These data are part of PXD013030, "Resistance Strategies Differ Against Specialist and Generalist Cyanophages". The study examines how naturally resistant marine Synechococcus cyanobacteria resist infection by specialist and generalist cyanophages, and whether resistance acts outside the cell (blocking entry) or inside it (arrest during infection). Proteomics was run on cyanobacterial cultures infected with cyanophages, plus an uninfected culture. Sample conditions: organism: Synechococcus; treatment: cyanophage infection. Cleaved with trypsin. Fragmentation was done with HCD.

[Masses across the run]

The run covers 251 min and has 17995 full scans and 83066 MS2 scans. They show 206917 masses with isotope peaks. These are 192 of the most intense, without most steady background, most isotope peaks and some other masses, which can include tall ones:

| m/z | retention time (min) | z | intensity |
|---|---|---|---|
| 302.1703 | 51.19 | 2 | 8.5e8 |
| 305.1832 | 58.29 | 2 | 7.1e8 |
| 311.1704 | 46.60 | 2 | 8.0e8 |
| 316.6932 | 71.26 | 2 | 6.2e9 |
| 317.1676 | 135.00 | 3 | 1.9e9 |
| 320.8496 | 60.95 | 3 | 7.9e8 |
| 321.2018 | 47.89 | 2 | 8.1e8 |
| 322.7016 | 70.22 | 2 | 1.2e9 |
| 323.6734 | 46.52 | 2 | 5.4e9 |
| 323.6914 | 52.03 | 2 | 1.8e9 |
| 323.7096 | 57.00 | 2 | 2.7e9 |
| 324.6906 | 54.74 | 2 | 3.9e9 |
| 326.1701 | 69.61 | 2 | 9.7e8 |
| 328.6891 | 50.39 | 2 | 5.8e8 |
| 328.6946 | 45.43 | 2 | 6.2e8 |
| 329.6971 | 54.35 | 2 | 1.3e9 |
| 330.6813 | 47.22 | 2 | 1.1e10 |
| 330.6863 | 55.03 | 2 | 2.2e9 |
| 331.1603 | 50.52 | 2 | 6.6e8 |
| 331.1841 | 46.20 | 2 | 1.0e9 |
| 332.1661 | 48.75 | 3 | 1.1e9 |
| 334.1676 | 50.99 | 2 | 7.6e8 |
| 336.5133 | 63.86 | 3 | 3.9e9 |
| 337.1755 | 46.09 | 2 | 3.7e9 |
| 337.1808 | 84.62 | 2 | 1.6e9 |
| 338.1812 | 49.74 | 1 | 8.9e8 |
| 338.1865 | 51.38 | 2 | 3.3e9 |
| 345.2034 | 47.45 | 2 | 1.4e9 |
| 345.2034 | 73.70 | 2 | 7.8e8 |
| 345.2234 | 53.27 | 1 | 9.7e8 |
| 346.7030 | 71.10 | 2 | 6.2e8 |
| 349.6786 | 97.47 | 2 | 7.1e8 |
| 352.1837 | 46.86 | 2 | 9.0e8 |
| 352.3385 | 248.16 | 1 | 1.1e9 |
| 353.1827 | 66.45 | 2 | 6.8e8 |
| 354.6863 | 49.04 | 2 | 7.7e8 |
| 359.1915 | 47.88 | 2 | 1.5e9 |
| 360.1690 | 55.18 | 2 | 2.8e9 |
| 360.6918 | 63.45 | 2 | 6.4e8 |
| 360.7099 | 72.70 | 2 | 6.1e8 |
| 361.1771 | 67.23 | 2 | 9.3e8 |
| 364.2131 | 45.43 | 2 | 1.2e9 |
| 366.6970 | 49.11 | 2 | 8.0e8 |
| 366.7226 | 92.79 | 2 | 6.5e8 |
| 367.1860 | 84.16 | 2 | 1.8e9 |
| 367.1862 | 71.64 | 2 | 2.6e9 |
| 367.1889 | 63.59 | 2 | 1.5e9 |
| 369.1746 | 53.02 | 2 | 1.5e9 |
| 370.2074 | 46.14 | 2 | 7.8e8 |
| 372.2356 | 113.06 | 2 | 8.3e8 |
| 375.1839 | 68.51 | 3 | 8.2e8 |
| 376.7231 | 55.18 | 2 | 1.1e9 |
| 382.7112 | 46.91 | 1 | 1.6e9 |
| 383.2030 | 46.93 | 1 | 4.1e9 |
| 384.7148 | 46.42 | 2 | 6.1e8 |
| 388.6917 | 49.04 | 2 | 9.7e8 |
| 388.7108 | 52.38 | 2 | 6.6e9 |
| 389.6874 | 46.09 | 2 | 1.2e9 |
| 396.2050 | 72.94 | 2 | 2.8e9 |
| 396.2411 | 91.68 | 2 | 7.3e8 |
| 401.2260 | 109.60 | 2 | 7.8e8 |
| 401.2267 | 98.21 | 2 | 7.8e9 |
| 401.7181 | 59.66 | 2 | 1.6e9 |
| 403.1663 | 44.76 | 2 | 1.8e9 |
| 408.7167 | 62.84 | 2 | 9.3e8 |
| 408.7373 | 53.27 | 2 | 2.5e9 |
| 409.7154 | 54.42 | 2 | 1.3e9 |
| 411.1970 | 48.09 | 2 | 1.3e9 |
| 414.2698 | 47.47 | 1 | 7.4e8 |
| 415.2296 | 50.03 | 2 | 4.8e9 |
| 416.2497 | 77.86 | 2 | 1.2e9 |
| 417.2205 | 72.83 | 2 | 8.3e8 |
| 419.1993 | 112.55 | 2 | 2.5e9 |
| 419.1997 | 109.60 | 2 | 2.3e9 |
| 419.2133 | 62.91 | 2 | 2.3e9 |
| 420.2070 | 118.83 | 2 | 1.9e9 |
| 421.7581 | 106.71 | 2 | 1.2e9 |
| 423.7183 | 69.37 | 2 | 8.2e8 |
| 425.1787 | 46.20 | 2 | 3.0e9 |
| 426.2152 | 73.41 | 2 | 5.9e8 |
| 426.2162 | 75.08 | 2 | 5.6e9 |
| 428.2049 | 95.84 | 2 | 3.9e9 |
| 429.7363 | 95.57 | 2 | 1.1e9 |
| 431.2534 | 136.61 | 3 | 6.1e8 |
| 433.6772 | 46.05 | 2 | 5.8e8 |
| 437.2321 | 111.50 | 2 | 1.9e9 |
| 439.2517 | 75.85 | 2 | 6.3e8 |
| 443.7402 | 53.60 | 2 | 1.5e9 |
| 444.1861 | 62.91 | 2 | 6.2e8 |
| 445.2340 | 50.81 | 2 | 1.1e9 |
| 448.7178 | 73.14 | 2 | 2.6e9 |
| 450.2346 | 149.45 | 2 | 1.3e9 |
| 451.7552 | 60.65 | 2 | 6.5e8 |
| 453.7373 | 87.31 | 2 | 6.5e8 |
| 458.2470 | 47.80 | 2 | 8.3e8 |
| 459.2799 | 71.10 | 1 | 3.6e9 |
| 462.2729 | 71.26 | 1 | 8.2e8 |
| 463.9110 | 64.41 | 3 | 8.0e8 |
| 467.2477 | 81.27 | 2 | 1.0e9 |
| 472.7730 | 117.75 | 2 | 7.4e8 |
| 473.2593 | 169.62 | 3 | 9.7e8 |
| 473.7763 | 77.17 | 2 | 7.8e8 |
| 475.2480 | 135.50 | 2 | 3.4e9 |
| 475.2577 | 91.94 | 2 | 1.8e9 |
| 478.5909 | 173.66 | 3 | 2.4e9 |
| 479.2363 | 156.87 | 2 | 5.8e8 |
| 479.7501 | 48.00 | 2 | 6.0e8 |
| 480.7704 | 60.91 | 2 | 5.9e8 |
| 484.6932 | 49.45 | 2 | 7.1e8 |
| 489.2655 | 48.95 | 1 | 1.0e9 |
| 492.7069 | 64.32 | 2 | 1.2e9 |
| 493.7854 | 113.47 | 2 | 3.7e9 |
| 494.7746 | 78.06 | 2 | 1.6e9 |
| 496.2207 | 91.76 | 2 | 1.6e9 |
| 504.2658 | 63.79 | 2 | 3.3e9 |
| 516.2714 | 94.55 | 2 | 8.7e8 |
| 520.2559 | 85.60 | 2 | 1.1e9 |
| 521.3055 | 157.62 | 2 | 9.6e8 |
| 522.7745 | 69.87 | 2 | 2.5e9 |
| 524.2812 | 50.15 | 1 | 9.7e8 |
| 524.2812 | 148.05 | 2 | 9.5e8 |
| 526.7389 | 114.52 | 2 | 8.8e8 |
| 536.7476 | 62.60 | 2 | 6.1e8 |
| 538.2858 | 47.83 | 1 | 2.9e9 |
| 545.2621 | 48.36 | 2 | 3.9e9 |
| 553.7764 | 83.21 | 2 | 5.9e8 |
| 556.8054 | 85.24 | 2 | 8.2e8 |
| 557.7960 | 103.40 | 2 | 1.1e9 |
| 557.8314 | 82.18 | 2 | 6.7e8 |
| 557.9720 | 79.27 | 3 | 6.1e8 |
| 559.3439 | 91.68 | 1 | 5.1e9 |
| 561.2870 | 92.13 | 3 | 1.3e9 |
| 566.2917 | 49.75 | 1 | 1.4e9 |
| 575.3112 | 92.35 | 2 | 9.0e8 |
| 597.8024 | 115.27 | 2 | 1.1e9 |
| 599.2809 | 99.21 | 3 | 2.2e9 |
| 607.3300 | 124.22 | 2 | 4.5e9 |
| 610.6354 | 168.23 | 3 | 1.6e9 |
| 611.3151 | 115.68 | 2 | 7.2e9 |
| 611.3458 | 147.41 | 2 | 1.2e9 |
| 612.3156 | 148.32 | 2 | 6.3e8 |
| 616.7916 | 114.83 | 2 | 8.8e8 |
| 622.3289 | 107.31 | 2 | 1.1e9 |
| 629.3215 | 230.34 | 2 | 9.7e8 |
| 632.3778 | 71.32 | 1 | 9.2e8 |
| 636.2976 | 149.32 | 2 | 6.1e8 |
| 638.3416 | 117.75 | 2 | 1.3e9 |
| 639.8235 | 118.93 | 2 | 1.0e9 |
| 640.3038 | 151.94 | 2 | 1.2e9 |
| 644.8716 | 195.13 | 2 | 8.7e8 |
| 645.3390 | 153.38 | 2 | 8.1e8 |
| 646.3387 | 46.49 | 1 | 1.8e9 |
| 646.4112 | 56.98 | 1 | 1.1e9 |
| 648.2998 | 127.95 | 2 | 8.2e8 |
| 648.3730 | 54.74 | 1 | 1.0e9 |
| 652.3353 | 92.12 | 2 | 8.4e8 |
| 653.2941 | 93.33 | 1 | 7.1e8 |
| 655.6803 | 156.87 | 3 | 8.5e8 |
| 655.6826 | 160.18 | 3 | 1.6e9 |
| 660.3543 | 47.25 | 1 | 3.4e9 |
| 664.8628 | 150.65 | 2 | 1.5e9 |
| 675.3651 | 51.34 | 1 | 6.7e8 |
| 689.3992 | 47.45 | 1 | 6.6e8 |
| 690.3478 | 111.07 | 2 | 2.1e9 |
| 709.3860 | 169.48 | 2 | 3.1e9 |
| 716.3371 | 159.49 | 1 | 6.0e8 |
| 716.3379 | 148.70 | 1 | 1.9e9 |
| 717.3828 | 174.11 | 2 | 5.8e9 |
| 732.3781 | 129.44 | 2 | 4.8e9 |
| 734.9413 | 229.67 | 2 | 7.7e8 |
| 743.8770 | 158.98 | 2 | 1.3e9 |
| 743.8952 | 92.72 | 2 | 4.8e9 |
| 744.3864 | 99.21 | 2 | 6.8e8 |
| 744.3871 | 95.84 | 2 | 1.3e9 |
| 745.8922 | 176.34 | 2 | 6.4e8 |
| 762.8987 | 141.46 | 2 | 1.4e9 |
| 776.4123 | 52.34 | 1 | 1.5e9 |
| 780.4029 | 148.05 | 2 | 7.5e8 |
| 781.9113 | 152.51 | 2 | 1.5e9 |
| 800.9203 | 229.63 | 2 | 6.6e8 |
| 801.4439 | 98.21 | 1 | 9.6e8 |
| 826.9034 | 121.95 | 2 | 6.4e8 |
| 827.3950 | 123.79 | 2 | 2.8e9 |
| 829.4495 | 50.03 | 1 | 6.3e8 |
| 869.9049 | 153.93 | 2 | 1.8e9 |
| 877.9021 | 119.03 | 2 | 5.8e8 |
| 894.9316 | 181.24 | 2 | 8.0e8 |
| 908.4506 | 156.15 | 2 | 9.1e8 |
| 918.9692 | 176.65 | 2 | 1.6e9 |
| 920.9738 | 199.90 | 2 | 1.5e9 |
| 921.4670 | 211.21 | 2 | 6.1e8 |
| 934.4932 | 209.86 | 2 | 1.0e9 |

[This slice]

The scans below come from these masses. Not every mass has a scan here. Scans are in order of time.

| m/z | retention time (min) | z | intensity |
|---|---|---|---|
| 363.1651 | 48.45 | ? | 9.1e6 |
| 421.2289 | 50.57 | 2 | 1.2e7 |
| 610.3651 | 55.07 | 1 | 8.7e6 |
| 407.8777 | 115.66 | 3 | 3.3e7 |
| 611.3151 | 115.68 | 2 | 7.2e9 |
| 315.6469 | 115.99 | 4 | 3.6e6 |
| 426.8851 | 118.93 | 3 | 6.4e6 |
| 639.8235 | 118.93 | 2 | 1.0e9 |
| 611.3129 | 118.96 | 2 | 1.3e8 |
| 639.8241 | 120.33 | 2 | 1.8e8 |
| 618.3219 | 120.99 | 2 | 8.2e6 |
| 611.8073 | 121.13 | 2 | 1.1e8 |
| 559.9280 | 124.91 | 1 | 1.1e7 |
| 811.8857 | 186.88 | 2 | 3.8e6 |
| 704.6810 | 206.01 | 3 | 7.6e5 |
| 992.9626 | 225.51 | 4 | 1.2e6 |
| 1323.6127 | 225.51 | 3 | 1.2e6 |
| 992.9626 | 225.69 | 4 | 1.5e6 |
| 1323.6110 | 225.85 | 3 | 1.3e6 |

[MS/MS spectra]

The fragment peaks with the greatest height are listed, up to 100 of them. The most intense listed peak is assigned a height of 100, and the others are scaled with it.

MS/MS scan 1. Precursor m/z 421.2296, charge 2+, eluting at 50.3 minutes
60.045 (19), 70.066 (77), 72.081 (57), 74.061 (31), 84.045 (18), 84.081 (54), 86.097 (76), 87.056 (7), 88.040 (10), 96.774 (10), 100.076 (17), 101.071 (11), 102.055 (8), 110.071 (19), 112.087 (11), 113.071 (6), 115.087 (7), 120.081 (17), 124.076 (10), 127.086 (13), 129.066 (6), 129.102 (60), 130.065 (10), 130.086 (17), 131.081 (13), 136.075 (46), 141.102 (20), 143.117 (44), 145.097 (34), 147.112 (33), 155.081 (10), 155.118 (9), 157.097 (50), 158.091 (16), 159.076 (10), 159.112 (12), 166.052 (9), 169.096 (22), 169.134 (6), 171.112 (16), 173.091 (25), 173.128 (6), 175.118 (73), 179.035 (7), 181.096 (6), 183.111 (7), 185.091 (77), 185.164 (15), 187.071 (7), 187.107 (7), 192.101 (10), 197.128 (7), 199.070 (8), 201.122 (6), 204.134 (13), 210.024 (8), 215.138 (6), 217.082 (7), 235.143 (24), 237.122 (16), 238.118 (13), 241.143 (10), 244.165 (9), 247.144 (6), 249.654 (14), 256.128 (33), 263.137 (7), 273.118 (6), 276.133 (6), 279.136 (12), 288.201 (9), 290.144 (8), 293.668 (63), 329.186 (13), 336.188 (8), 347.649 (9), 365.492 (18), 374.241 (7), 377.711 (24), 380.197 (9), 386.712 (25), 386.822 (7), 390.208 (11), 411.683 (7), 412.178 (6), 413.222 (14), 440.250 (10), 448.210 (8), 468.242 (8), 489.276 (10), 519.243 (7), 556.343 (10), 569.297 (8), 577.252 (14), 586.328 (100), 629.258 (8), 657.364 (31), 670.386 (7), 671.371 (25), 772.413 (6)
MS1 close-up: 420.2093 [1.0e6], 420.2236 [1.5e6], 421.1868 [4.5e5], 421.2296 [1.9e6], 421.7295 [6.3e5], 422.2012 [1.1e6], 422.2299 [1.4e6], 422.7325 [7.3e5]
Proposed sequence: SPAPVQSR
Certainty: very strong, 99%
Could also be: none
Peak annotations: 60.045 -> a1; 70.066 -> immonium P; 72.081 -> immonium V; 84.045 -> immonium Q-NH3; 101.071 -> immonium Q; 112.087 -> immonium R-NH3; 157.097 -> a2; 158.091 -> y1-NH3; 175.118 -> y1; 185.091 -> b2; 238.118 -> b3-H2O; 256.128 -> b3; 293.668 -> y5++; 329.186 -> y6++; 377.711 -> y7++; 390.208 -> y3; 489.276 -> y4; 569.297 -> y5-NH3; 586.328 -> y5; 657.364 -> y6

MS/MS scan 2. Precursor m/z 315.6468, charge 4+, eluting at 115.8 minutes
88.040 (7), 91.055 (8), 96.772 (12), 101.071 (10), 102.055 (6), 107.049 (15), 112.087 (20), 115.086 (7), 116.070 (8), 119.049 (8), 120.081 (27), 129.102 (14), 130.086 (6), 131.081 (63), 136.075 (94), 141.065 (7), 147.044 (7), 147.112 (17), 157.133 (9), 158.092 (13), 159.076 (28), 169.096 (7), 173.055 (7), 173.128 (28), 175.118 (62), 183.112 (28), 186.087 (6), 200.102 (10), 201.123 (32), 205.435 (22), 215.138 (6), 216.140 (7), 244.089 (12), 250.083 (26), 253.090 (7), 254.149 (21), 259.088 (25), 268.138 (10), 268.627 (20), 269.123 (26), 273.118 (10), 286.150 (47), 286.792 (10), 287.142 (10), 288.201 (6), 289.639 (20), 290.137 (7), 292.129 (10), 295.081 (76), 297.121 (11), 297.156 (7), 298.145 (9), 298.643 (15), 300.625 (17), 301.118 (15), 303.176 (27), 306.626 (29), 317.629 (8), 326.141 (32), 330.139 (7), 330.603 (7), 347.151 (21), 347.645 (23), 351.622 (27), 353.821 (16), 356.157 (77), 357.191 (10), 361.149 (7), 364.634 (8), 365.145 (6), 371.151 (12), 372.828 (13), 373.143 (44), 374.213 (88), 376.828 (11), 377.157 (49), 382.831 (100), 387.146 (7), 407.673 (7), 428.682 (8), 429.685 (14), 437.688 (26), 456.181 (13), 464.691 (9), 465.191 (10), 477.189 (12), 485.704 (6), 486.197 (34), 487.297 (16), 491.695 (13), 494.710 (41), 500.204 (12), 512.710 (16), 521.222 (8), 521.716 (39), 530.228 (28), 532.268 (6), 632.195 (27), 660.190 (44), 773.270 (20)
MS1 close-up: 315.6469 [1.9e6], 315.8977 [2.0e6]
Proposed sequence: LSANYDAIAQR + a calcium ion in place of two protons (+37.947 Da) (site open)
Certainty: strong, 90%
Could also be: none
Peak annotations: 101.071 -> immonium Q; 112.087 -> immonium R-NH3; 136.075 -> immonium Y; 158.092 -> y1-NH3; 173.128 -> a2; 175.118 -> y1; 183.112 -> b2-H2O; 201.123 -> b2; 254.149 -> b3-H2O; 273.118 -> int. SAN; 286.150 -> y2-NH3; 303.176 -> y2; 347.151 -> y6-H2O++; 347.645 -> y6-NH3++; 356.157 -> y6++; 357.191 -> y3-NH3; 374.213 -> y3; 428.682 -> y7-H2O++; 437.688 -> y7++; 485.704 -> y8-H2O++; 486.197 -> y8-NH3++; 487.297 -> y4; 494.710 -> y8++; 521.222 -> y9-H2O++; 521.716 -> y9-NH3++; 530.228 -> y9++; 773.270 -> b7

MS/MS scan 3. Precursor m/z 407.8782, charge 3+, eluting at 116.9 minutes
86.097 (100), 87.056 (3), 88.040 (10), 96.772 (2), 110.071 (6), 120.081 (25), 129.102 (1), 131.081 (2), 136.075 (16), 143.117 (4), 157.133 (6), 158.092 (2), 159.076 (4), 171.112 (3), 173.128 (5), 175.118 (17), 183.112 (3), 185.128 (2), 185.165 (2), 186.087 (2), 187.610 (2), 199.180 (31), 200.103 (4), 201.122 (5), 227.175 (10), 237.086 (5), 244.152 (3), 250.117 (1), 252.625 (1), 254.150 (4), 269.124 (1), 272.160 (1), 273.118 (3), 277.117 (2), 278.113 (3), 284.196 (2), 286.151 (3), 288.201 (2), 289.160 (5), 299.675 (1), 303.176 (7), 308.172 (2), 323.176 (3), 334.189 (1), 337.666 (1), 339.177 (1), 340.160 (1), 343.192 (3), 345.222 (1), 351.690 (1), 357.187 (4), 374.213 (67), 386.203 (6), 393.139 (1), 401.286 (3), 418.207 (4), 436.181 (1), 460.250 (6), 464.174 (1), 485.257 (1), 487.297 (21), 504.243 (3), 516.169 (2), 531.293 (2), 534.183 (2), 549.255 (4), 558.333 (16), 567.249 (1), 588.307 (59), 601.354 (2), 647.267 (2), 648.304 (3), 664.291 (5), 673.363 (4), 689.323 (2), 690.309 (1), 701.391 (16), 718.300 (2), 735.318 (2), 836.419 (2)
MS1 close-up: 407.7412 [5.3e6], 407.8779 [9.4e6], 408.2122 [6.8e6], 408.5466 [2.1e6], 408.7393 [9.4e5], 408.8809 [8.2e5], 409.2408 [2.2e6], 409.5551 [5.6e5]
Against scan 2, this peptide measures about 37.95 Da lighter. Recurring here: that scan's b2, y1, y2, y3 and y4.
Proposed sequence: LSANYDAIAQR
Certainty: very strong, 99%
Could also be: none
Peak annotations: 86.097 -> immonium L/I; 87.056 -> immonium N; 88.040 -> immonium D; 131.081 -> int. SA-CO; 136.075 -> immonium Y; 157.133 -> int. AI-CO; 158.092 -> y1-NH3; 159.076 -> int. SA; 173.128 -> a2; 175.118 -> y1; 183.112 -> b2-H2O; 185.128 -> int. AI; 186.087 -> int. AN; 187.610 -> y3++; 200.103 -> int. AQ; 201.122 -> b2; 244.152 -> y4++; 250.117 -> int. NY-CO; 254.150 -> b3-H2O; 272.160 -> b3; 273.118 -> int. SAN; 278.113 -> int. NY; 286.151 -> y2-NH3; 303.176 -> y2; 357.187 -> y3-NH3; 374.213 -> y3; 386.203 -> b4; 393.139 -> int. NYD; 436.181 -> int. SANY; 464.174 -> int. ANYD; 487.297 -> y4; 558.333 -> y5; 647.267 -> b6-NH3; 664.291 -> b6; 673.363 -> y6; 718.300 -> b7-NH3; 836.419 -> y7

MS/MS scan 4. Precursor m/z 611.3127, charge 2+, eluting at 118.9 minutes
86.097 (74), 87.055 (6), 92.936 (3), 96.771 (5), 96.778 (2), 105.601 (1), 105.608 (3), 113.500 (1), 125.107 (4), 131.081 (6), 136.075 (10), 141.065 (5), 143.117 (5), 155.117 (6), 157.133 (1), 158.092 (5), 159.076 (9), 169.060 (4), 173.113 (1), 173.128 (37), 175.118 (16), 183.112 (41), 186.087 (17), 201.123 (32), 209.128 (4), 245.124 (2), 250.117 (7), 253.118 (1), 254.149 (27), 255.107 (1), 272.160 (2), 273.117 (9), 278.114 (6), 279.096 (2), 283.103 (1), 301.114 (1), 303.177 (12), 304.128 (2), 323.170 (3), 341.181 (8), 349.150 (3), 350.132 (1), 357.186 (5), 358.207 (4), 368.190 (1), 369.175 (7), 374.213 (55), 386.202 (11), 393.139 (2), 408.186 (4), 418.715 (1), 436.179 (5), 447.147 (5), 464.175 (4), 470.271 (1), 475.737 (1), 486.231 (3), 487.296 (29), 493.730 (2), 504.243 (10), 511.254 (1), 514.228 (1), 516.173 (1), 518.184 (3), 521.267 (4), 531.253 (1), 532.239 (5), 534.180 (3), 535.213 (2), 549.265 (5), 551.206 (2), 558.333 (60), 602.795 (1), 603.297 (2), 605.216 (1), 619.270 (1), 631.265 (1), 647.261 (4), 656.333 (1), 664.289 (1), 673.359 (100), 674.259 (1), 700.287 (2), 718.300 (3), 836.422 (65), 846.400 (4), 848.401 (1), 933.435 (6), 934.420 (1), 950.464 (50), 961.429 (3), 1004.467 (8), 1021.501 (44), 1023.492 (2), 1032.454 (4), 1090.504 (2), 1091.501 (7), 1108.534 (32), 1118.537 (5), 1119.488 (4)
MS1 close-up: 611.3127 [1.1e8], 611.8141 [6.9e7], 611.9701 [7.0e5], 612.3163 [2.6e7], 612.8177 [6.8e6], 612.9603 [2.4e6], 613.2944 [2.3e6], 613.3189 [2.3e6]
Same neutral mass as scan 3, in a different charge state, but 2 min later. The peaks in common include that scan's b6, y1, y2, y3, y4, y5, y6 and y7.
Proposed sequence: LSANYDAIAQR
Certainty: very strong, 99%
Could also be: none
Peak annotations: 86.097 -> immonium L/I; 87.055 -> immonium N; 131.081 -> int. SA-CO; 136.075 -> immonium Y; 141.065 -> int. SA-H2O; 158.092 -> y1-NH3; 159.076 -> int. SA; 173.128 -> a2; 175.118 -> y1; 183.112 -> b2-H2O; 186.087 -> int. AN; 201.123 -> b2; 250.117 -> int. NY-CO; 254.149 -> b3-H2O; 255.107 -> int. SAN-H2O; 272.160 -> b3; 273.117 -> int. SAN; 278.114 -> int. NY; 279.096 -> int. YD; 303.177 -> y2; 349.150 -> int. ANY; 350.132 -> int. YDA; 357.186 -> y3-NH3; 358.207 -> a4; 368.190 -> b4-H2O; 369.175 -> b4-NH3; 374.213 -> y3; 386.202 -> b4; 393.139 -> int. NYD; 418.715 -> y7++; 436.179 -> int. SANY; 464.175 -> int. ANYD; 470.271 -> y4-NH3; 475.737 -> y8++; 487.296 -> y4; 511.254 -> y9++; 521.267 -> a5; 531.253 -> b5-H2O; 532.239 -> b5-NH3; 549.265 -> b5; 558.333 -> y5; 602.795 -> parent-NH3++; 603.297 -> parent-NH3++ 13C; 647.261 -> b6-NH3; 656.333 -> y6-NH3; 664.289 -> b6; 673.359 -> y6; 718.300 -> b7-NH3; 836.422 -> y7; 933.435 -> y8-NH3; 950.464 -> y8; 1004.467 -> y9-NH3; 1021.501 -> y9; 1091.501 -> y10-NH3; 1108.534 -> y10

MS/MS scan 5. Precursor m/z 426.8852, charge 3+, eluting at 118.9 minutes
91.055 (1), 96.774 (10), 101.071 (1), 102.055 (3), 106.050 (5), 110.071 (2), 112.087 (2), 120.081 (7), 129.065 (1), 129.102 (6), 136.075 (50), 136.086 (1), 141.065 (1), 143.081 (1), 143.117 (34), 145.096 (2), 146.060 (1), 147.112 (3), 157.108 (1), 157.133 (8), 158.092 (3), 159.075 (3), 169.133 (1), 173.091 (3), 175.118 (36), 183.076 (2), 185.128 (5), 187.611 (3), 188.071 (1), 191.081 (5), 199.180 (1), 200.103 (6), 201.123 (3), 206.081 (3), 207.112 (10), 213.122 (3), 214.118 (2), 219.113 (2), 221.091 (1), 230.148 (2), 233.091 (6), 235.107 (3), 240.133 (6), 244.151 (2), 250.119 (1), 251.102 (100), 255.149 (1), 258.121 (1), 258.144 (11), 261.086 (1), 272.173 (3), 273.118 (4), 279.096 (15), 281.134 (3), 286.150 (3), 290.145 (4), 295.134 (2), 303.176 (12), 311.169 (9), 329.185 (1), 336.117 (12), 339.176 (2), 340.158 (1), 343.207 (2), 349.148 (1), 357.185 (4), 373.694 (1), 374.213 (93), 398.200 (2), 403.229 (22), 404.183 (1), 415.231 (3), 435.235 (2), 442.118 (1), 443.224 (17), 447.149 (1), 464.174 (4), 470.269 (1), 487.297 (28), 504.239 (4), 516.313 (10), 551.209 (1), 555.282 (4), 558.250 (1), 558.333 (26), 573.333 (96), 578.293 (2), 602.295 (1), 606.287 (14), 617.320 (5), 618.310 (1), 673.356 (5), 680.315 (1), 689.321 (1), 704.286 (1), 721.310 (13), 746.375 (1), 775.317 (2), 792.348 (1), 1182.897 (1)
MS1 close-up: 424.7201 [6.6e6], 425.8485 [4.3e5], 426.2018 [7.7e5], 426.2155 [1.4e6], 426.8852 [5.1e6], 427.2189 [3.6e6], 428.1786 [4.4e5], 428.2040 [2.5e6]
Against scan 3, this peptide measures about 57.02 Da heavier. The peaks in common include scan 3's y1, y2, y3, y3++, y4, y4++, y5 and y6. Shifted by that mass: scan 3's b2 to 258.144, b4 to 443.224, b6 to 721.310.
Proposed sequence: (cam)-LSANYDAIAQR
Certainty: moderate, 75%
Could also be: none of these (very weak, 25%)
Peak annotations: 101.071 -> immonium Q; 112.087 -> immonium R-NH3; 136.075 -> immonium Y; 141.065 -> int. SA-H2O; 143.117 -> a1; 157.108 -> y1-H2O; 157.133 -> int. AI-CO; 158.092 -> y1-NH3; 159.075 -> int. SA; 175.118 -> y1; 185.128 -> int. AI; 187.611 -> y3++; 200.103 -> int. AQ; 230.148 -> a2; 240.133 -> b2-H2O; 244.151 -> y4++; 251.102 -> int. YD-CO; 258.144 -> b2; 273.118 -> int. SAN; 279.096 -> int. YD; 286.150 -> y2-NH3; 303.176 -> y2; 311.169 -> b3-H2O; 349.148 -> int. ANY; 357.185 -> y3-NH3; 374.213 -> y3; 415.231 -> a4; 443.224 -> b4; 464.174 -> int. ANYD; 470.269 -> y4-NH3; 487.297 -> y4; 558.333 -> y5; 578.293 -> a5; 606.287 -> b5; 673.356 -> y6; 704.286 -> b6-NH3; 721.310 -> b6; 775.317 -> b7-NH3; 792.348 -> b7

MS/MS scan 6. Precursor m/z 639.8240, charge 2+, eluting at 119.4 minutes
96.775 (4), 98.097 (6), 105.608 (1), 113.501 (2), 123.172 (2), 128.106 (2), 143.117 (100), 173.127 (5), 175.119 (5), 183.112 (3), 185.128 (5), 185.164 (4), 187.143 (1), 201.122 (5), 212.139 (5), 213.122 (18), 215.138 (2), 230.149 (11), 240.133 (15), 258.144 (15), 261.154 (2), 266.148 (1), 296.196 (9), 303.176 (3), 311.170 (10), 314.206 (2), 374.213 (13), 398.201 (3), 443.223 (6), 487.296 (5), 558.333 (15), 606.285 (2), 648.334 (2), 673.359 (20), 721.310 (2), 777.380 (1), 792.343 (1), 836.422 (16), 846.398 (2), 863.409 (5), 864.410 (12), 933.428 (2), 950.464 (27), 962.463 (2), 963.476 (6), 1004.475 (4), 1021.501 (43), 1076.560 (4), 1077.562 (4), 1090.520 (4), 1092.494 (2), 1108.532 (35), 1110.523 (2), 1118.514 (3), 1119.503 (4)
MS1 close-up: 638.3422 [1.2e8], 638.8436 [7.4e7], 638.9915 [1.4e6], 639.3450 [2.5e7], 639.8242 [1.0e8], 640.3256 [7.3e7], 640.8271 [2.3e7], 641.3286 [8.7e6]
Against scan 3, this peptide measures about 57.02 Da heavier. Shared peaks include scan 3's y1, y2, y3, y4, y5, y6 and y7. Shifted by that mass: scan 3's b2 to 258.144, b4 to 443.223, b6 to 721.310.
Proposed sequence: (cam)-LSANYDAIAQR
Certainty: moderate, 80%
Could also be: none of these (very weak, 20%)
Peak annotations: 143.117 -> a1; 175.119 -> y1; 185.128 -> int. AI; 230.149 -> a2; 240.133 -> b2-H2O; 258.144 -> b2; 303.176 -> y2; 311.170 -> b3-H2O; 374.213 -> y3; 443.223 -> b4; 487.296 -> y4; 558.333 -> y5; 606.285 -> b5; 673.359 -> y6; 721.310 -> b6; 792.343 -> b7; 836.422 -> y7; 950.464 -> y8; 1004.475 -> y9-NH3; 1021.501 -> y9; 1090.520 -> y10-H2O; 1108.532 -> y10

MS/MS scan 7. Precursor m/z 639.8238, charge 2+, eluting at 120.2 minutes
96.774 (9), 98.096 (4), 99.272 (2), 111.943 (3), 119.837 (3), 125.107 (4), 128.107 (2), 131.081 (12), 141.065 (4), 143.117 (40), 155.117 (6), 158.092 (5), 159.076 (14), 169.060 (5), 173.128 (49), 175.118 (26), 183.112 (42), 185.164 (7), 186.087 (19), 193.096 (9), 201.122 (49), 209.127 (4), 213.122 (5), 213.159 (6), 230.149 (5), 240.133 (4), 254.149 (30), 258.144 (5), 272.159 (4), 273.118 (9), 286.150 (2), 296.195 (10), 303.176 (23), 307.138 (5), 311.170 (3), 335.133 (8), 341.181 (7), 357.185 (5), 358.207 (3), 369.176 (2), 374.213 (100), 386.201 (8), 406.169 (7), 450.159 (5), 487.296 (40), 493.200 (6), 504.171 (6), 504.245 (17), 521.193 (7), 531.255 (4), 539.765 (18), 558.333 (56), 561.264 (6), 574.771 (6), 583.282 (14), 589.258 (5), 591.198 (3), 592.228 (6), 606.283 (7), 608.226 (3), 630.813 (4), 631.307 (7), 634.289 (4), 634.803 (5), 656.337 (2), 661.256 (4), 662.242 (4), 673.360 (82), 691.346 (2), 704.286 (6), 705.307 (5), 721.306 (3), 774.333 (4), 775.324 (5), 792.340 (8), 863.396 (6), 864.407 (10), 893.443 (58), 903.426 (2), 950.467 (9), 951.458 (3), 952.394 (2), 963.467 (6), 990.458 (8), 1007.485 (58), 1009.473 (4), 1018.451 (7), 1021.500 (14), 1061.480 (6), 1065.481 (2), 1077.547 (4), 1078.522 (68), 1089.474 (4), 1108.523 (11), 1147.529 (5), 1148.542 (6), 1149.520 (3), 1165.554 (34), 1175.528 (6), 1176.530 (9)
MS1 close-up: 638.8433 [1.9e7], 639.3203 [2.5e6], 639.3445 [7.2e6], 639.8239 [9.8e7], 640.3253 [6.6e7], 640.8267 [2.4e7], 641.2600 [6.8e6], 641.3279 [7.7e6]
Proposed sequence: unknown

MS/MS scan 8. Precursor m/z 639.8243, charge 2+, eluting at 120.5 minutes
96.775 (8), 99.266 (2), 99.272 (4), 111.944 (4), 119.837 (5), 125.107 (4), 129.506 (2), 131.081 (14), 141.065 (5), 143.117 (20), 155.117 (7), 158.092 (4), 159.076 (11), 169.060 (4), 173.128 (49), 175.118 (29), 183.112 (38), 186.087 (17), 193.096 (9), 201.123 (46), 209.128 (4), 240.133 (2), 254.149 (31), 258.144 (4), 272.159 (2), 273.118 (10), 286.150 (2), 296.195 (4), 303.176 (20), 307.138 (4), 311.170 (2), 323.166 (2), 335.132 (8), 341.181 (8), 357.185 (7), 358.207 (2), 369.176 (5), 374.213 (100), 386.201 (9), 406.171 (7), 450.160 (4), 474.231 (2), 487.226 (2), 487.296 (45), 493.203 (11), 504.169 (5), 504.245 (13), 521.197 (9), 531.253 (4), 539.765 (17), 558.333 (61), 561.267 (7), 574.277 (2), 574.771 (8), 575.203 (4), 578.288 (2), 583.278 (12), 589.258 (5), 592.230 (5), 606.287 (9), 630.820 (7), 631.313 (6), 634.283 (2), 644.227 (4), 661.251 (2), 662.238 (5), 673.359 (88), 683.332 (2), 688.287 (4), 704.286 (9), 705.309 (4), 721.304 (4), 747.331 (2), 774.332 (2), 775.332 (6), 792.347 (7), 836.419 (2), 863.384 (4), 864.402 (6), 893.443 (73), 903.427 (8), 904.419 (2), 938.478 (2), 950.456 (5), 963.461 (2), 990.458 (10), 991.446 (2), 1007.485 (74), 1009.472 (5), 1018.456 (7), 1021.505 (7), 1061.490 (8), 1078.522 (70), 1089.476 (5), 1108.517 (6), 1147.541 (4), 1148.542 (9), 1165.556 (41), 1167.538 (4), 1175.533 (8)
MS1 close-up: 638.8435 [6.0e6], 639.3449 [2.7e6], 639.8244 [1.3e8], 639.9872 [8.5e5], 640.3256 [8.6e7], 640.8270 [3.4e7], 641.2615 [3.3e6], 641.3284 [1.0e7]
Proposed sequence: unidentified

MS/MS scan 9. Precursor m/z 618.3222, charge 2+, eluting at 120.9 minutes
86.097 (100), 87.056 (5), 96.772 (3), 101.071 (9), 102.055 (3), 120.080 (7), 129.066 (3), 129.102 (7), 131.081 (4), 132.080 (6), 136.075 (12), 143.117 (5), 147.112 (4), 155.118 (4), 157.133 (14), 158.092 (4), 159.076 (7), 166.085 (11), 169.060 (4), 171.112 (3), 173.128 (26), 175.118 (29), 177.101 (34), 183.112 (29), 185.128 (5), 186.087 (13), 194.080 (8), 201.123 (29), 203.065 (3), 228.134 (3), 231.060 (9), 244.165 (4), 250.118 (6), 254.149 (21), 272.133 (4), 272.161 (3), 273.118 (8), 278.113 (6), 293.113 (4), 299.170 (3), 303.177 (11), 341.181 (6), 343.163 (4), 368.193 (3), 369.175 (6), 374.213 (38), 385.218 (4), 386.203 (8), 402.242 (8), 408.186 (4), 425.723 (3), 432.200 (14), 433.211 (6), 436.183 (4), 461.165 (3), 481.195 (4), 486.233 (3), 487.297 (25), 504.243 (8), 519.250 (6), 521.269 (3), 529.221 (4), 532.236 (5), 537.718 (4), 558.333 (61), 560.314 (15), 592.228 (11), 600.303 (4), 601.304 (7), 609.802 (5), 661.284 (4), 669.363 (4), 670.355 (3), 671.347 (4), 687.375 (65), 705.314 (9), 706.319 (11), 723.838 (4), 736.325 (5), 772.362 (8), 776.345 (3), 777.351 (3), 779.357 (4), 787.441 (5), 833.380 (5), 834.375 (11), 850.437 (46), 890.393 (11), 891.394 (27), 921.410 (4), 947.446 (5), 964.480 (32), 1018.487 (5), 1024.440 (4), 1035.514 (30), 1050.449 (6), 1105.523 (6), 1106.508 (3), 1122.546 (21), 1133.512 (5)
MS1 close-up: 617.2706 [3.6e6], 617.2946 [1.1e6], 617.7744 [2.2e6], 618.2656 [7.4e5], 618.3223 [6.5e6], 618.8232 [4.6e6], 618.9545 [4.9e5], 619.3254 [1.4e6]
Proposed sequence: none found

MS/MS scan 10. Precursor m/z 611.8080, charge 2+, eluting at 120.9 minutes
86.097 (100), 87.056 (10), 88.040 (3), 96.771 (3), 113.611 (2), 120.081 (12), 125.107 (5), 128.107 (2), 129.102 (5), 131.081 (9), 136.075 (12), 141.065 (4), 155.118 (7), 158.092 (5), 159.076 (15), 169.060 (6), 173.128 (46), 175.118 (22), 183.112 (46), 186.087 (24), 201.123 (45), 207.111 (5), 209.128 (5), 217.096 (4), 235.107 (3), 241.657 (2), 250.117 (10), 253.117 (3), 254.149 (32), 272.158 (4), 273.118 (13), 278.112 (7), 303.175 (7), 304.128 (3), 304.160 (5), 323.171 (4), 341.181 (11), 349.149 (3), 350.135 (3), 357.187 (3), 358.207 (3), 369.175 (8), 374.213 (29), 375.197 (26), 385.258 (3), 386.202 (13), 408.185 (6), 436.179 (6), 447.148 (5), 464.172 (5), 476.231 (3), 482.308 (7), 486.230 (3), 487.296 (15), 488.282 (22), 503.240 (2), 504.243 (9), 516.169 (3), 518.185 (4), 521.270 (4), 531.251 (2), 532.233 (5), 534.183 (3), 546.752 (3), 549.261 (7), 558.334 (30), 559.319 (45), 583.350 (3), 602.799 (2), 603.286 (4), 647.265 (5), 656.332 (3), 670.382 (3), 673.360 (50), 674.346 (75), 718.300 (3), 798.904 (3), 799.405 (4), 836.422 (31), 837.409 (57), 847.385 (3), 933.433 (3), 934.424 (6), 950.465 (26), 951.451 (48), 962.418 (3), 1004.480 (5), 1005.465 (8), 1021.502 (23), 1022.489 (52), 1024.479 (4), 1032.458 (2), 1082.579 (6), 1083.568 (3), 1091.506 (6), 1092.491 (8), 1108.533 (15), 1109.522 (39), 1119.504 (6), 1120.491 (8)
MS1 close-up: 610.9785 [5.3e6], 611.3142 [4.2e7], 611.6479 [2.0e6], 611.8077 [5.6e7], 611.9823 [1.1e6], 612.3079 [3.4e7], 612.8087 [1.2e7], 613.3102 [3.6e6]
Relative to scan 3, the neutral mass is about 0.99 Da heavier. The peaks in common include that scan's b2, b3, b4 and y1. Shifted by that mass: scan 3's y2 to 304.160, y3 to 375.197, y4 to 488.282, y5 to 559.319, y6 to 674.346.
Proposed sequence: LSANYDAIAQ(deam)R
Certainty: strong, 90%
Could also be: none
Peak annotations: 86.097 -> immonium L/I; 87.056 -> immonium N; 88.040 -> immonium D; 131.081 -> int. SA-CO; 136.075 -> immonium Y; 141.065 -> int. SA-H2O; 158.092 -> y1-NH3; 159.076 -> int. SA; 173.128 -> a2; 175.118 -> y1; 183.112 -> b2-H2O; 186.087 -> int. AN; 201.123 -> b2; 250.117 -> int. NY-CO; 254.149 -> b3-H2O; 272.158 -> b3; 273.118 -> int. SAN; 278.112 -> int. NY; 304.160 -> y2; 349.149 -> int. ANY; 350.135 -> int. YDA; 357.187 -> y3-H2O; 358.207 -> a4; 369.175 -> b4-NH3; 375.197 -> y3; 386.202 -> b4; 436.179 -> int. SANY; 476.231 -> y8++; 488.282 -> y4; 503.240 -> y9-NH3++; 521.270 -> a5; 531.251 -> b5-H2O; 532.233 -> b5-NH3; 546.752 -> y10-NH3++; 549.261 -> b5; 559.319 -> y5; 602.799 -> parent-H2O++; 603.286 -> parent-NH3++; 647.265 -> b6-NH3; 656.332 -> y6-H2O; 674.346 -> y6; 718.300 -> b7-NH3; 837.409 -> y7; 933.433 -> y8-H2O; 934.424 -> y8-NH3; 951.451 -> y8; 1004.480 -> y9-H2O; 1005.465 -> y9-NH3; 1022.489 -> y9; 1091.506 -> y10-H2O; 1092.491 -> y10-NH3; 1109.522 -> y10

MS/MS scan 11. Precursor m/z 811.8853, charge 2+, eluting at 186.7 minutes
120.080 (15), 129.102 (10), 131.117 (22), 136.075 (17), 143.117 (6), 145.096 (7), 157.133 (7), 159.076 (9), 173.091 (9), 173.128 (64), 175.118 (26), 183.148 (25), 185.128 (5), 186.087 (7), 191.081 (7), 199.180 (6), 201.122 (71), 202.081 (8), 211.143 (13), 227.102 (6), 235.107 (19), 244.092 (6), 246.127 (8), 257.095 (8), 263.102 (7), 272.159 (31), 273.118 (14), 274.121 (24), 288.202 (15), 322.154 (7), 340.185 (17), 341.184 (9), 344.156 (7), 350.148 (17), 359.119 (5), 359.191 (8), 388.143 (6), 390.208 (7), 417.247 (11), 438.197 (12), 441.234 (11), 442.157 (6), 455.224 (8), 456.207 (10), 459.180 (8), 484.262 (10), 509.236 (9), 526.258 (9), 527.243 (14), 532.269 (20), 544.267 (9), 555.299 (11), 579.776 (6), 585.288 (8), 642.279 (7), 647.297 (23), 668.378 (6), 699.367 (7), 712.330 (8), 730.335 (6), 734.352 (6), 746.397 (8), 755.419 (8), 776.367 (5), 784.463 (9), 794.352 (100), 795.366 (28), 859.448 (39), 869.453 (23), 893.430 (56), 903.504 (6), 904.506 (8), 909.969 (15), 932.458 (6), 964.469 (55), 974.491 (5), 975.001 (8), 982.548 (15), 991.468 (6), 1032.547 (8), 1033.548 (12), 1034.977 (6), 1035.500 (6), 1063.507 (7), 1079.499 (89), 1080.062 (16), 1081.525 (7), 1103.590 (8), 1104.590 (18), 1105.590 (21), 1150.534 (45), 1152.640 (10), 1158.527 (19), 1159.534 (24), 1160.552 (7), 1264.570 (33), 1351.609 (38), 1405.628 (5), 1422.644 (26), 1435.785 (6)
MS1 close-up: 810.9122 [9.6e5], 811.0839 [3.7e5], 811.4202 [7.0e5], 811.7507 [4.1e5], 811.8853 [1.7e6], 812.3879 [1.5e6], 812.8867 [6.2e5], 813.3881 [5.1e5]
Proposed sequence: SLASNADAVFDDELR
Certainty: very strong, 99%
Could also be: none
Peak annotations: 120.080 -> immonium F; 157.133 -> int. LA-CO; 159.076 -> int. AS; 173.128 -> a2; 175.118 -> y1; 185.128 -> int. LA; 186.087 -> int. NA; 201.122 -> b2; 202.081 -> int. SN; 235.107 -> int. FD-CO; 263.102 -> int. FD; 272.159 -> b3; 273.118 -> int. ASN; 288.202 -> y2; 341.184 -> b4-H2O; 344.156 -> int. ASNA; 359.191 -> b4; 388.143 -> int. SNAD; 417.247 -> y3; 455.224 -> b5-H2O; 456.207 -> b5-NH3; 526.258 -> b6-H2O; 527.243 -> b6-NH3; 532.269 -> y4; 544.267 -> b6; 647.297 -> y5; 712.330 -> b8-H2O; 730.335 -> b8; 893.430 -> y7; 964.469 -> y8; 1079.499 -> y9; 1150.534 -> y10; 1264.570 -> y11; 1351.609 -> y12; 1405.628 -> y13-NH3; 1422.644 -> y13

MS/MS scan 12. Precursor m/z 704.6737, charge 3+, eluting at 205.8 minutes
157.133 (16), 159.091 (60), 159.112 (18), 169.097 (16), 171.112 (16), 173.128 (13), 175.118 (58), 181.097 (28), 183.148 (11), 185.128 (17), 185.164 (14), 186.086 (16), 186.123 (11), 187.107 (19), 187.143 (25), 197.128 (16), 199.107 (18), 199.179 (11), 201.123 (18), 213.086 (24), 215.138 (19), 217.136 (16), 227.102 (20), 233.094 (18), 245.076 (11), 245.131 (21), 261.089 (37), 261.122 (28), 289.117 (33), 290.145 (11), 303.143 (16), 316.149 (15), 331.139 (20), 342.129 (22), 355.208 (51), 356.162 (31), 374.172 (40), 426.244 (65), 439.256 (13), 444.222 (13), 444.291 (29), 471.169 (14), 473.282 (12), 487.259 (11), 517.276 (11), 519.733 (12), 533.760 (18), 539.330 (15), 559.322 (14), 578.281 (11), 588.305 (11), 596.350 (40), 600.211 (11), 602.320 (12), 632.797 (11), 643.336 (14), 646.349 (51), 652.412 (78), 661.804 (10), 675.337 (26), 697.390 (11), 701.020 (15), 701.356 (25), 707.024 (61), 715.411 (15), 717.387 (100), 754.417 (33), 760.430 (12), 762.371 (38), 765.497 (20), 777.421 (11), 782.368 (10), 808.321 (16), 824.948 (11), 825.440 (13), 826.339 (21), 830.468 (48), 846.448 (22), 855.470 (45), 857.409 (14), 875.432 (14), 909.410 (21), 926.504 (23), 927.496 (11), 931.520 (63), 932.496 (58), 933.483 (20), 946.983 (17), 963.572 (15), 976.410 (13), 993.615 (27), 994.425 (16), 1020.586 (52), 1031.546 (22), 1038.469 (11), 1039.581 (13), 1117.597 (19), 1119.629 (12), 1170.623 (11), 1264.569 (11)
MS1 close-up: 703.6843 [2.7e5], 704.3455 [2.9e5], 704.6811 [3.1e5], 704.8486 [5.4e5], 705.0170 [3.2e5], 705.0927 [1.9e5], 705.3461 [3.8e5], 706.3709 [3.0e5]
Proposed sequence: QSLYSSC(cam)PAWTIASDGLVR selected as M+1
Certainty: strong, 90%
Could also be: none
Peak annotations: 159.091 -> immonium W; 175.118 -> y1; 444.291 -> y4; 559.322 -> y5; 646.349 -> y6; 717.387 -> y7; 808.321 -> b7-H2O; 826.339 -> b7; 830.468 -> y8; 931.520 -> y9; 976.410 -> b9-H2O; 994.425 -> b9; 1117.597 -> y10; 1170.623 -> y11-H2O

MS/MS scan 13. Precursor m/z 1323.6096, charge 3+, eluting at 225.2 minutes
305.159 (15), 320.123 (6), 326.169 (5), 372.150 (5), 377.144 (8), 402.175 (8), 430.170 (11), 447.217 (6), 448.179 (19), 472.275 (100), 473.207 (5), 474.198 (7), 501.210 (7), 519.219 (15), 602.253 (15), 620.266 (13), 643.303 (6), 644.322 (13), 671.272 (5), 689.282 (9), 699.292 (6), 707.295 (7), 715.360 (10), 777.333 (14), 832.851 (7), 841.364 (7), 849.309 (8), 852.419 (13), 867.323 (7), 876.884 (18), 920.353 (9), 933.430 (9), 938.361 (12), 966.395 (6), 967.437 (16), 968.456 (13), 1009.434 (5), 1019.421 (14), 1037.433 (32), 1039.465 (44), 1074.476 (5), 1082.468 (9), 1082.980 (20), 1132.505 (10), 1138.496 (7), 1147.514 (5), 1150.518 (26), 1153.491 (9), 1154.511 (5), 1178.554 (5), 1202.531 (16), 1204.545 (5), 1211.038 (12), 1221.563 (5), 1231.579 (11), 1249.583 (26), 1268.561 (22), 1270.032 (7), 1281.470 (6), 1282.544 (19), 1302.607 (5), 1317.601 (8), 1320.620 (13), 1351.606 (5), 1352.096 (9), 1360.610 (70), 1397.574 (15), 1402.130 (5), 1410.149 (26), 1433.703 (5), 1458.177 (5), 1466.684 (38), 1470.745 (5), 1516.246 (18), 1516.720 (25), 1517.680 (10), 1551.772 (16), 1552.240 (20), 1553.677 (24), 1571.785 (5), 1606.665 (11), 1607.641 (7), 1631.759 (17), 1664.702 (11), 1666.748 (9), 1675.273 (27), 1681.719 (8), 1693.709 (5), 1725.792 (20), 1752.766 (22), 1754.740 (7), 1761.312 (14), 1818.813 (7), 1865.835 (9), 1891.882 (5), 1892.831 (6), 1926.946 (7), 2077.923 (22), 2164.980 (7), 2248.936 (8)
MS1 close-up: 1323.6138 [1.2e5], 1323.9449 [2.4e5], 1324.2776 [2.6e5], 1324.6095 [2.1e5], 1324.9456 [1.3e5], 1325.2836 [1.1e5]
Proposed sequence: AGGFDATSC(cam)AVLVALDQQSPDIAQGVDEADDHAGDPLDK
Certainty: very strong, 99%
Could also be: none
Peak annotations: 320.123 -> int. GFD; 326.169 -> int. PDI; 372.150 -> int. DQQ; 377.144 -> int. GGFD; 430.170 -> b5-H2O; 448.179 -> b5; 472.275 -> y4; 501.210 -> b6-H2O; 519.219 -> b6; 602.253 -> b7-H2O; 620.266 -> b7; 644.322 -> y6; 689.282 -> b8-H2O; 699.292 -> y13++; 707.295 -> b8; 715.360 -> y7; 777.333 -> y15++; 832.851 -> y16-NH3++; 841.364 -> y16++; 849.309 -> b9-H2O; 852.419 -> y8; 867.323 -> b9; 876.884 -> y17++; 920.353 -> b10-H2O; 933.430 -> y18++; 938.361 -> b10; 967.437 -> y9; 1009.434 -> a11; 1019.421 -> b11-H2O; 1037.433 -> b11; 1039.465 -> y20++; 1074.476 -> y21-NH3++; 1082.468 -> y10; 1082.980 -> y21++; 1132.505 -> b12-H2O; 1138.496 -> y22-NH3++; 1150.518 -> b12; 1202.531 -> y23-NH3++; 1211.038 -> y23++; 1231.579 -> b13-H2O; 1249.583 -> b13; 1268.561 -> y24++; 1282.544 -> y12; 1302.607 -> b14-H2O; 1317.601 -> parent-H2O+++; 1320.620 -> b14; 1351.606 -> y26-H2O++; 1352.096 -> y26-NH3++; 1360.610 -> y26++; 1397.574 -> y13; 1410.149 -> y27++; 1433.703 -> b15; 1458.177 -> y28-NH3++; 1466.684 -> y28++; 1553.677 -> y15; 1631.759 -> y31++; 1664.702 -> y16-NH3; 1666.748 -> y32-NH3++; 1675.273 -> y32++; 1681.719 -> y16; 1725.792 -> y33++; 1752.766 -> y17; 1761.312 -> y34++; 1818.813 -> y35++; 1865.835 -> y18; 1891.882 -> b19; 2077.923 -> y20; 2164.980 -> y21

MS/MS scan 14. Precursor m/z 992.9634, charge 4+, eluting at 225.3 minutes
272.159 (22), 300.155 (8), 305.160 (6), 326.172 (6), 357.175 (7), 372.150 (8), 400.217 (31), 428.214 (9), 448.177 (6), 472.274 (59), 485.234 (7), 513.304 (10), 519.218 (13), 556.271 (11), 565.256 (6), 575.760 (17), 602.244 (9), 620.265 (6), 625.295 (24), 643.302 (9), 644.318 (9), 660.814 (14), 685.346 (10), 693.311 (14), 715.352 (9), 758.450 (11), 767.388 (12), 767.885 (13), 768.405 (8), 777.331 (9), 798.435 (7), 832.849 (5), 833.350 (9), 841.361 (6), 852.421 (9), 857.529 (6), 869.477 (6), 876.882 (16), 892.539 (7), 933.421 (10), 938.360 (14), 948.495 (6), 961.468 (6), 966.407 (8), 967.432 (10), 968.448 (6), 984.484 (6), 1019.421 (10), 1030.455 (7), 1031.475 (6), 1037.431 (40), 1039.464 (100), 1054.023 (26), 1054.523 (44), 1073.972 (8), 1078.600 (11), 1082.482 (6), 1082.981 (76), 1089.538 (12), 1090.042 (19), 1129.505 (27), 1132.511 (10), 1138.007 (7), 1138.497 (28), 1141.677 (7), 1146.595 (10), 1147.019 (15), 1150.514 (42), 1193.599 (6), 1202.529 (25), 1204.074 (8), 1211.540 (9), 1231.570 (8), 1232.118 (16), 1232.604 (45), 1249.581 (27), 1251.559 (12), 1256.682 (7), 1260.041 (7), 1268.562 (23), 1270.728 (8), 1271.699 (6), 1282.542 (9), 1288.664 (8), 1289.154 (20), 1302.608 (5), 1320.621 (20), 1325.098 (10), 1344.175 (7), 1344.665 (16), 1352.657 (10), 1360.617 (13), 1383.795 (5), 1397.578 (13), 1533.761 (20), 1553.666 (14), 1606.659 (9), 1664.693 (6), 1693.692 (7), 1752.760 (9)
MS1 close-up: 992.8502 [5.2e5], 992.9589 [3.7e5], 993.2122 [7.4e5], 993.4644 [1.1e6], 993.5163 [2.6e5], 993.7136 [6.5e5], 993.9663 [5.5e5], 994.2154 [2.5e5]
The same neutral mass as scan 13, at another charge and at about the same time. The peaks in common include that scan's y16++, y17, y17++, y18++, y20++, y21++, y24++ and y26++.
Proposed sequence: AGGFDATSC(cam)AVLVALDQQSPDIAQGVDEADDHAGDPLDK
Certainty: strong, 90%
Could also be: none
Peak annotations: 300.155 -> int. ALD; 326.172 -> int. PDI; 357.175 -> int. LDQ; 372.150 -> int. DQQ; 428.214 -> int. ALDQ; 448.177 -> b5; 472.274 -> y4; 485.234 -> int. LDQQ; 519.218 -> b6; 620.265 -> b7; 644.318 -> y6; 693.311 -> y20+++; 715.352 -> y7; 777.331 -> y15++; 832.849 -> y16-NH3++; 833.350 -> y16-NH3++ 13C; 841.361 -> y16++; 852.421 -> y8; 876.882 -> y17++; 933.421 -> y18++; 938.360 -> b10; 967.432 -> y9; 1019.421 -> b11-H2O; 1030.455 -> y20-H2O++; 1037.431 -> b11; 1039.464 -> y20++; 1073.972 -> y21-H2O++; 1082.482 -> y10; 1082.981 -> y21++; 1132.511 -> b12-H2O; 1138.007 -> y22-H2O++; 1138.497 -> y22-NH3++; 1147.019 -> y22++; 1150.514 -> b12; 1202.529 -> y23-NH3++; 1231.570 -> b13-H2O; 1249.581 -> b13; 1260.041 -> y24-NH3++; 1268.562 -> y24++; 1282.542 -> y12; 1302.608 -> b14-H2O; 1320.621 -> b14; 1325.098 -> y25++; 1360.617 -> y26++; 1397.578 -> y13; 1553.666 -> y15; 1664.693 -> y16-NH3; 1752.760 -> y17

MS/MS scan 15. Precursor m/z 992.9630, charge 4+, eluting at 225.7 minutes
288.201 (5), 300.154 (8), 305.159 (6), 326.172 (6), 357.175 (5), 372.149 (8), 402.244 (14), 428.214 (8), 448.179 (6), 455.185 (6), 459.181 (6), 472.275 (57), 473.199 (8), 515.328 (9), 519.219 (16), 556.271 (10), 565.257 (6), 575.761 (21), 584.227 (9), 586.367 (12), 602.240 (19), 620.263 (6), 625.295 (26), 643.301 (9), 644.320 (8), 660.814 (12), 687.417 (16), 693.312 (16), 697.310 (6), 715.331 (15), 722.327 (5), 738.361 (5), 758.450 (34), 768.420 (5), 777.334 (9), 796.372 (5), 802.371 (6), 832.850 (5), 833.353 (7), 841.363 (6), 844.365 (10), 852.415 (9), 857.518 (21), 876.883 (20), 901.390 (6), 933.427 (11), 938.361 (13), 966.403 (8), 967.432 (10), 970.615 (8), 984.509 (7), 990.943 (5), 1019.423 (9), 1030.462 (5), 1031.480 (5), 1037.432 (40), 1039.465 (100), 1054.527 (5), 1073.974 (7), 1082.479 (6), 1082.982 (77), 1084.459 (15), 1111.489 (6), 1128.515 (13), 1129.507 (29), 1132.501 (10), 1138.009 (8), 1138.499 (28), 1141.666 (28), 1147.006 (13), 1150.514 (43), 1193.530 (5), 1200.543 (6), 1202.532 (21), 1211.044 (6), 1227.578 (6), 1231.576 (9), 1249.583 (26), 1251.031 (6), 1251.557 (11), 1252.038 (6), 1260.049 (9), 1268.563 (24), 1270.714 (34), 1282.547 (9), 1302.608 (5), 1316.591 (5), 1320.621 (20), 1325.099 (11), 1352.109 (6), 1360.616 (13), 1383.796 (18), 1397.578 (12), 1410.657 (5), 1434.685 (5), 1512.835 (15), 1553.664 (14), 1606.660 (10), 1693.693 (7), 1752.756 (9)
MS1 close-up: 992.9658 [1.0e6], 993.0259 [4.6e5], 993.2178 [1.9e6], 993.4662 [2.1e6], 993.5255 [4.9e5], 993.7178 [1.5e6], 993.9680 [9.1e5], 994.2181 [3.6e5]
Same precursor as scan 14 and at about the same time. The peaks in common include scan 14's y18++, y20++, y20+++, y21++, y22++, y24++, y25++ and y26++.
Proposed sequence: AGGFDATSC(cam)AVLVALDQQSPDIAQGVDEADDHAGDPLDK
Certainty: strong, 90%
Could also be: none
Peak annotations: 300.154 -> int. ALD; 326.172 -> int. PDI; 357.175 -> int. LDQ; 372.149 -> int. DQQ; 428.214 -> int. ALDQ; 448.179 -> b5; 459.181 -> int. DQQS; 472.275 -> y4; 519.219 -> b6; 620.263 -> b7; 644.320 -> y6; 693.312 -> y20+++; 722.327 -> y21+++; 777.334 -> y15++; 832.850 -> y16-NH3++; 833.353 -> y16-NH3++ 13C; 841.363 -> y16++; 852.415 -> y8; 876.883 -> y17++; 933.427 -> y18++; 938.361 -> b10; 967.432 -> y9; 990.943 -> y19++; 1019.423 -> b11-H2O; 1030.462 -> y20-H2O++; 1037.432 -> b11; 1039.465 -> y20++; 1073.974 -> y21-H2O++; 1082.479 -> y10; 1082.982 -> y21++; 1132.501 -> b12-H2O; 1138.009 -> y22-H2O++; 1138.499 -> y22-NH3++; 1147.006 -> y22++; 1150.514 -> b12; 1202.532 -> y23-NH3++; 1211.044 -> y23++; 1231.576 -> b13-H2O; 1249.583 -> b13; 1260.049 -> y24-NH3++; 1268.563 -> y24++; 1282.547 -> y12; 1302.608 -> b14-H2O; 1316.591 -> y25-NH3++; 1320.621 -> b14; 1325.099 -> y25++; 1352.109 -> y26-NH3++; 1360.616 -> y26++; 1397.578 -> y13; 1553.664 -> y15; 1752.756 -> y17

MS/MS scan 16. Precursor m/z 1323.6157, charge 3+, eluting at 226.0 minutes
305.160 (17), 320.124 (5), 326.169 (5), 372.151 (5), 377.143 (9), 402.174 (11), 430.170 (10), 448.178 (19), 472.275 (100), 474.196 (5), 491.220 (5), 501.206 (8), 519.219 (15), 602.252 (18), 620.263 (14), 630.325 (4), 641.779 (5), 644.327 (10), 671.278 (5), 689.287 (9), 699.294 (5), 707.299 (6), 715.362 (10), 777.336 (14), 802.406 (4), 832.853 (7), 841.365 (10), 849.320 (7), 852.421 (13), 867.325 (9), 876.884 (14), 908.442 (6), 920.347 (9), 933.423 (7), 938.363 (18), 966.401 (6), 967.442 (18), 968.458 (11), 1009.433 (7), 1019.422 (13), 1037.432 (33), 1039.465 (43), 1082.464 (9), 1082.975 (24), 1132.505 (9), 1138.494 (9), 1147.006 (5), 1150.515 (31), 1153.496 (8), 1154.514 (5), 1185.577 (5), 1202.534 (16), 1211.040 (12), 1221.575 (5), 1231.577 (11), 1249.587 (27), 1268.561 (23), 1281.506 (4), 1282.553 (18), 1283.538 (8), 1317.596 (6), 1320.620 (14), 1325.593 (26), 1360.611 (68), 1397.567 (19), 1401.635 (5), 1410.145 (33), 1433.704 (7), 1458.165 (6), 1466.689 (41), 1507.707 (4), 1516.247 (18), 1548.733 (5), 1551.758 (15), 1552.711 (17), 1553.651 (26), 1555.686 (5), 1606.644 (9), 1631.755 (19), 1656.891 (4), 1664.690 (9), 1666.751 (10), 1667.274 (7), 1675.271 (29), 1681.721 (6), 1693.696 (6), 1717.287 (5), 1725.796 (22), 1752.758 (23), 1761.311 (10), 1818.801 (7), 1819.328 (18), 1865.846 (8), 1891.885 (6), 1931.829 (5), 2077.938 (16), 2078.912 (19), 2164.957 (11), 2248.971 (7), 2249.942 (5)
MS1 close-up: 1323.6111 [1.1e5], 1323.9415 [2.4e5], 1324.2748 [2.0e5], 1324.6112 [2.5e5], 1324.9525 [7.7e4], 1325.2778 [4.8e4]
The same neutral mass as scan 14, in a different charge state. The peaks in common include that scan's y17, y17++, y18++, y20++, y21++, y22++, y24++ and y26++.
Proposed sequence: AGGFDATSC(cam)AVLVALDQQSPDIAQGVDEADDHAGDPLDK
Certainty: strong, 90%
Could also be: none
Peak annotations: 320.124 -> int. GFD; 326.169 -> int. PDI; 372.151 -> int. DQQ; 377.143 -> int. GGFD; 430.170 -> b5-H2O; 448.178 -> b5; 472.275 -> y4; 491.220 -> a6; 501.206 -> b6-H2O; 519.219 -> b6; 602.252 -> b7-H2O; 620.263 -> b7; 641.779 -> y12++; 644.327 -> y6; 689.287 -> b8-H2O; 699.294 -> y13++; 707.299 -> b8; 715.362 -> y7; 777.336 -> y15++; 832.853 -> y16-NH3++; 841.365 -> y16++; 849.320 -> b9-H2O; 852.421 -> y8; 867.325 -> b9; 876.884 -> y17++; 920.347 -> b10-H2O; 933.423 -> y18++; 938.363 -> b10; 967.442 -> y9; 1009.433 -> a11; 1019.422 -> b11-H2O; 1037.432 -> b11; 1039.465 -> y20++; 1082.464 -> y10; 1082.975 -> y21++; 1132.505 -> b12-H2O; 1138.494 -> y22-NH3++; 1147.006 -> y22++; 1150.515 -> b12; 1153.496 -> y11; 1202.534 -> y23-NH3++; 1211.040 -> y23++; 1231.577 -> b13-H2O; 1249.587 -> b13; 1268.561 -> y24++; 1282.553 -> y12; 1317.596 -> parent-H2O+++; 1320.620 -> b14; 1360.611 -> y26++; 1397.567 -> y13; 1401.635 -> y27-NH3++; 1410.145 -> y27++; 1433.704 -> b15; 1458.165 -> y28-NH3++; 1466.689 -> y28++; 1507.707 -> y29-NH3++; 1548.733 -> b16; 1551.758 -> y30++; 1553.651 -> y15; 1631.755 -> y31++; 1664.690 -> y16-NH3; 1666.751 -> y32-NH3++; 1675.271 -> y32++; 1681.721 -> y16; 1717.287 -> y33-NH3++; 1725.796 -> y33++; 1752.758 -> y17; 1761.311 -> y34++; 1865.846 -> y18; 1891.885 -> b19; 2077.938 -> y20; 2164.957 -> y21

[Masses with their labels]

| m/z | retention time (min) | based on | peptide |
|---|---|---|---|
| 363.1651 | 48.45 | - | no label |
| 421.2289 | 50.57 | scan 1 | SPAPVQSR |
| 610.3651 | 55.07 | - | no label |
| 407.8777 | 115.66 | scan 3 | LSANYDAIAQR |
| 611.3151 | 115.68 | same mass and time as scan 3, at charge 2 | LSANYDAIAQR |
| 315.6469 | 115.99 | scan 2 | LSANYDAIAQR, carrying a calcium ion in place of two protons (+37.947 Da) at an undetermined site |
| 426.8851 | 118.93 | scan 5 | (cam)-LSANYDAIAQR (uncertain) |
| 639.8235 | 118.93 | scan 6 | (cam)-LSANYDAIAQR (uncertain) |
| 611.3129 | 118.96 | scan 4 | LSANYDAIAQR |
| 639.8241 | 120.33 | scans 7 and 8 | no label |
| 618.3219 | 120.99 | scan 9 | no label |
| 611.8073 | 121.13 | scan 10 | LSANYDAIAQ(deam)R |
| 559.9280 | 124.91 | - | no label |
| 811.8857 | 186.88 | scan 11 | SLASNADAVFDDELR |
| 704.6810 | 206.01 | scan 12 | QSLYSSC(cam)PAWTIASDGLVR selected as M+1 |
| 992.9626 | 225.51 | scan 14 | AGGFDATSC(cam)AVLVALDQQSPDIAQGVDEADDHAGDPLDK |
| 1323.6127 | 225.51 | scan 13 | AGGFDATSC(cam)AVLVALDQQSPDIAQGVDEADDHAGDPLDK |
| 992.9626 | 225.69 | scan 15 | AGGFDATSC(cam)AVLVALDQQSPDIAQGVDEADDHAGDPLDK |
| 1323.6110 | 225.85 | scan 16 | AGGFDATSC(cam)AVLVALDQQSPDIAQGVDEADDHAGDPLDK |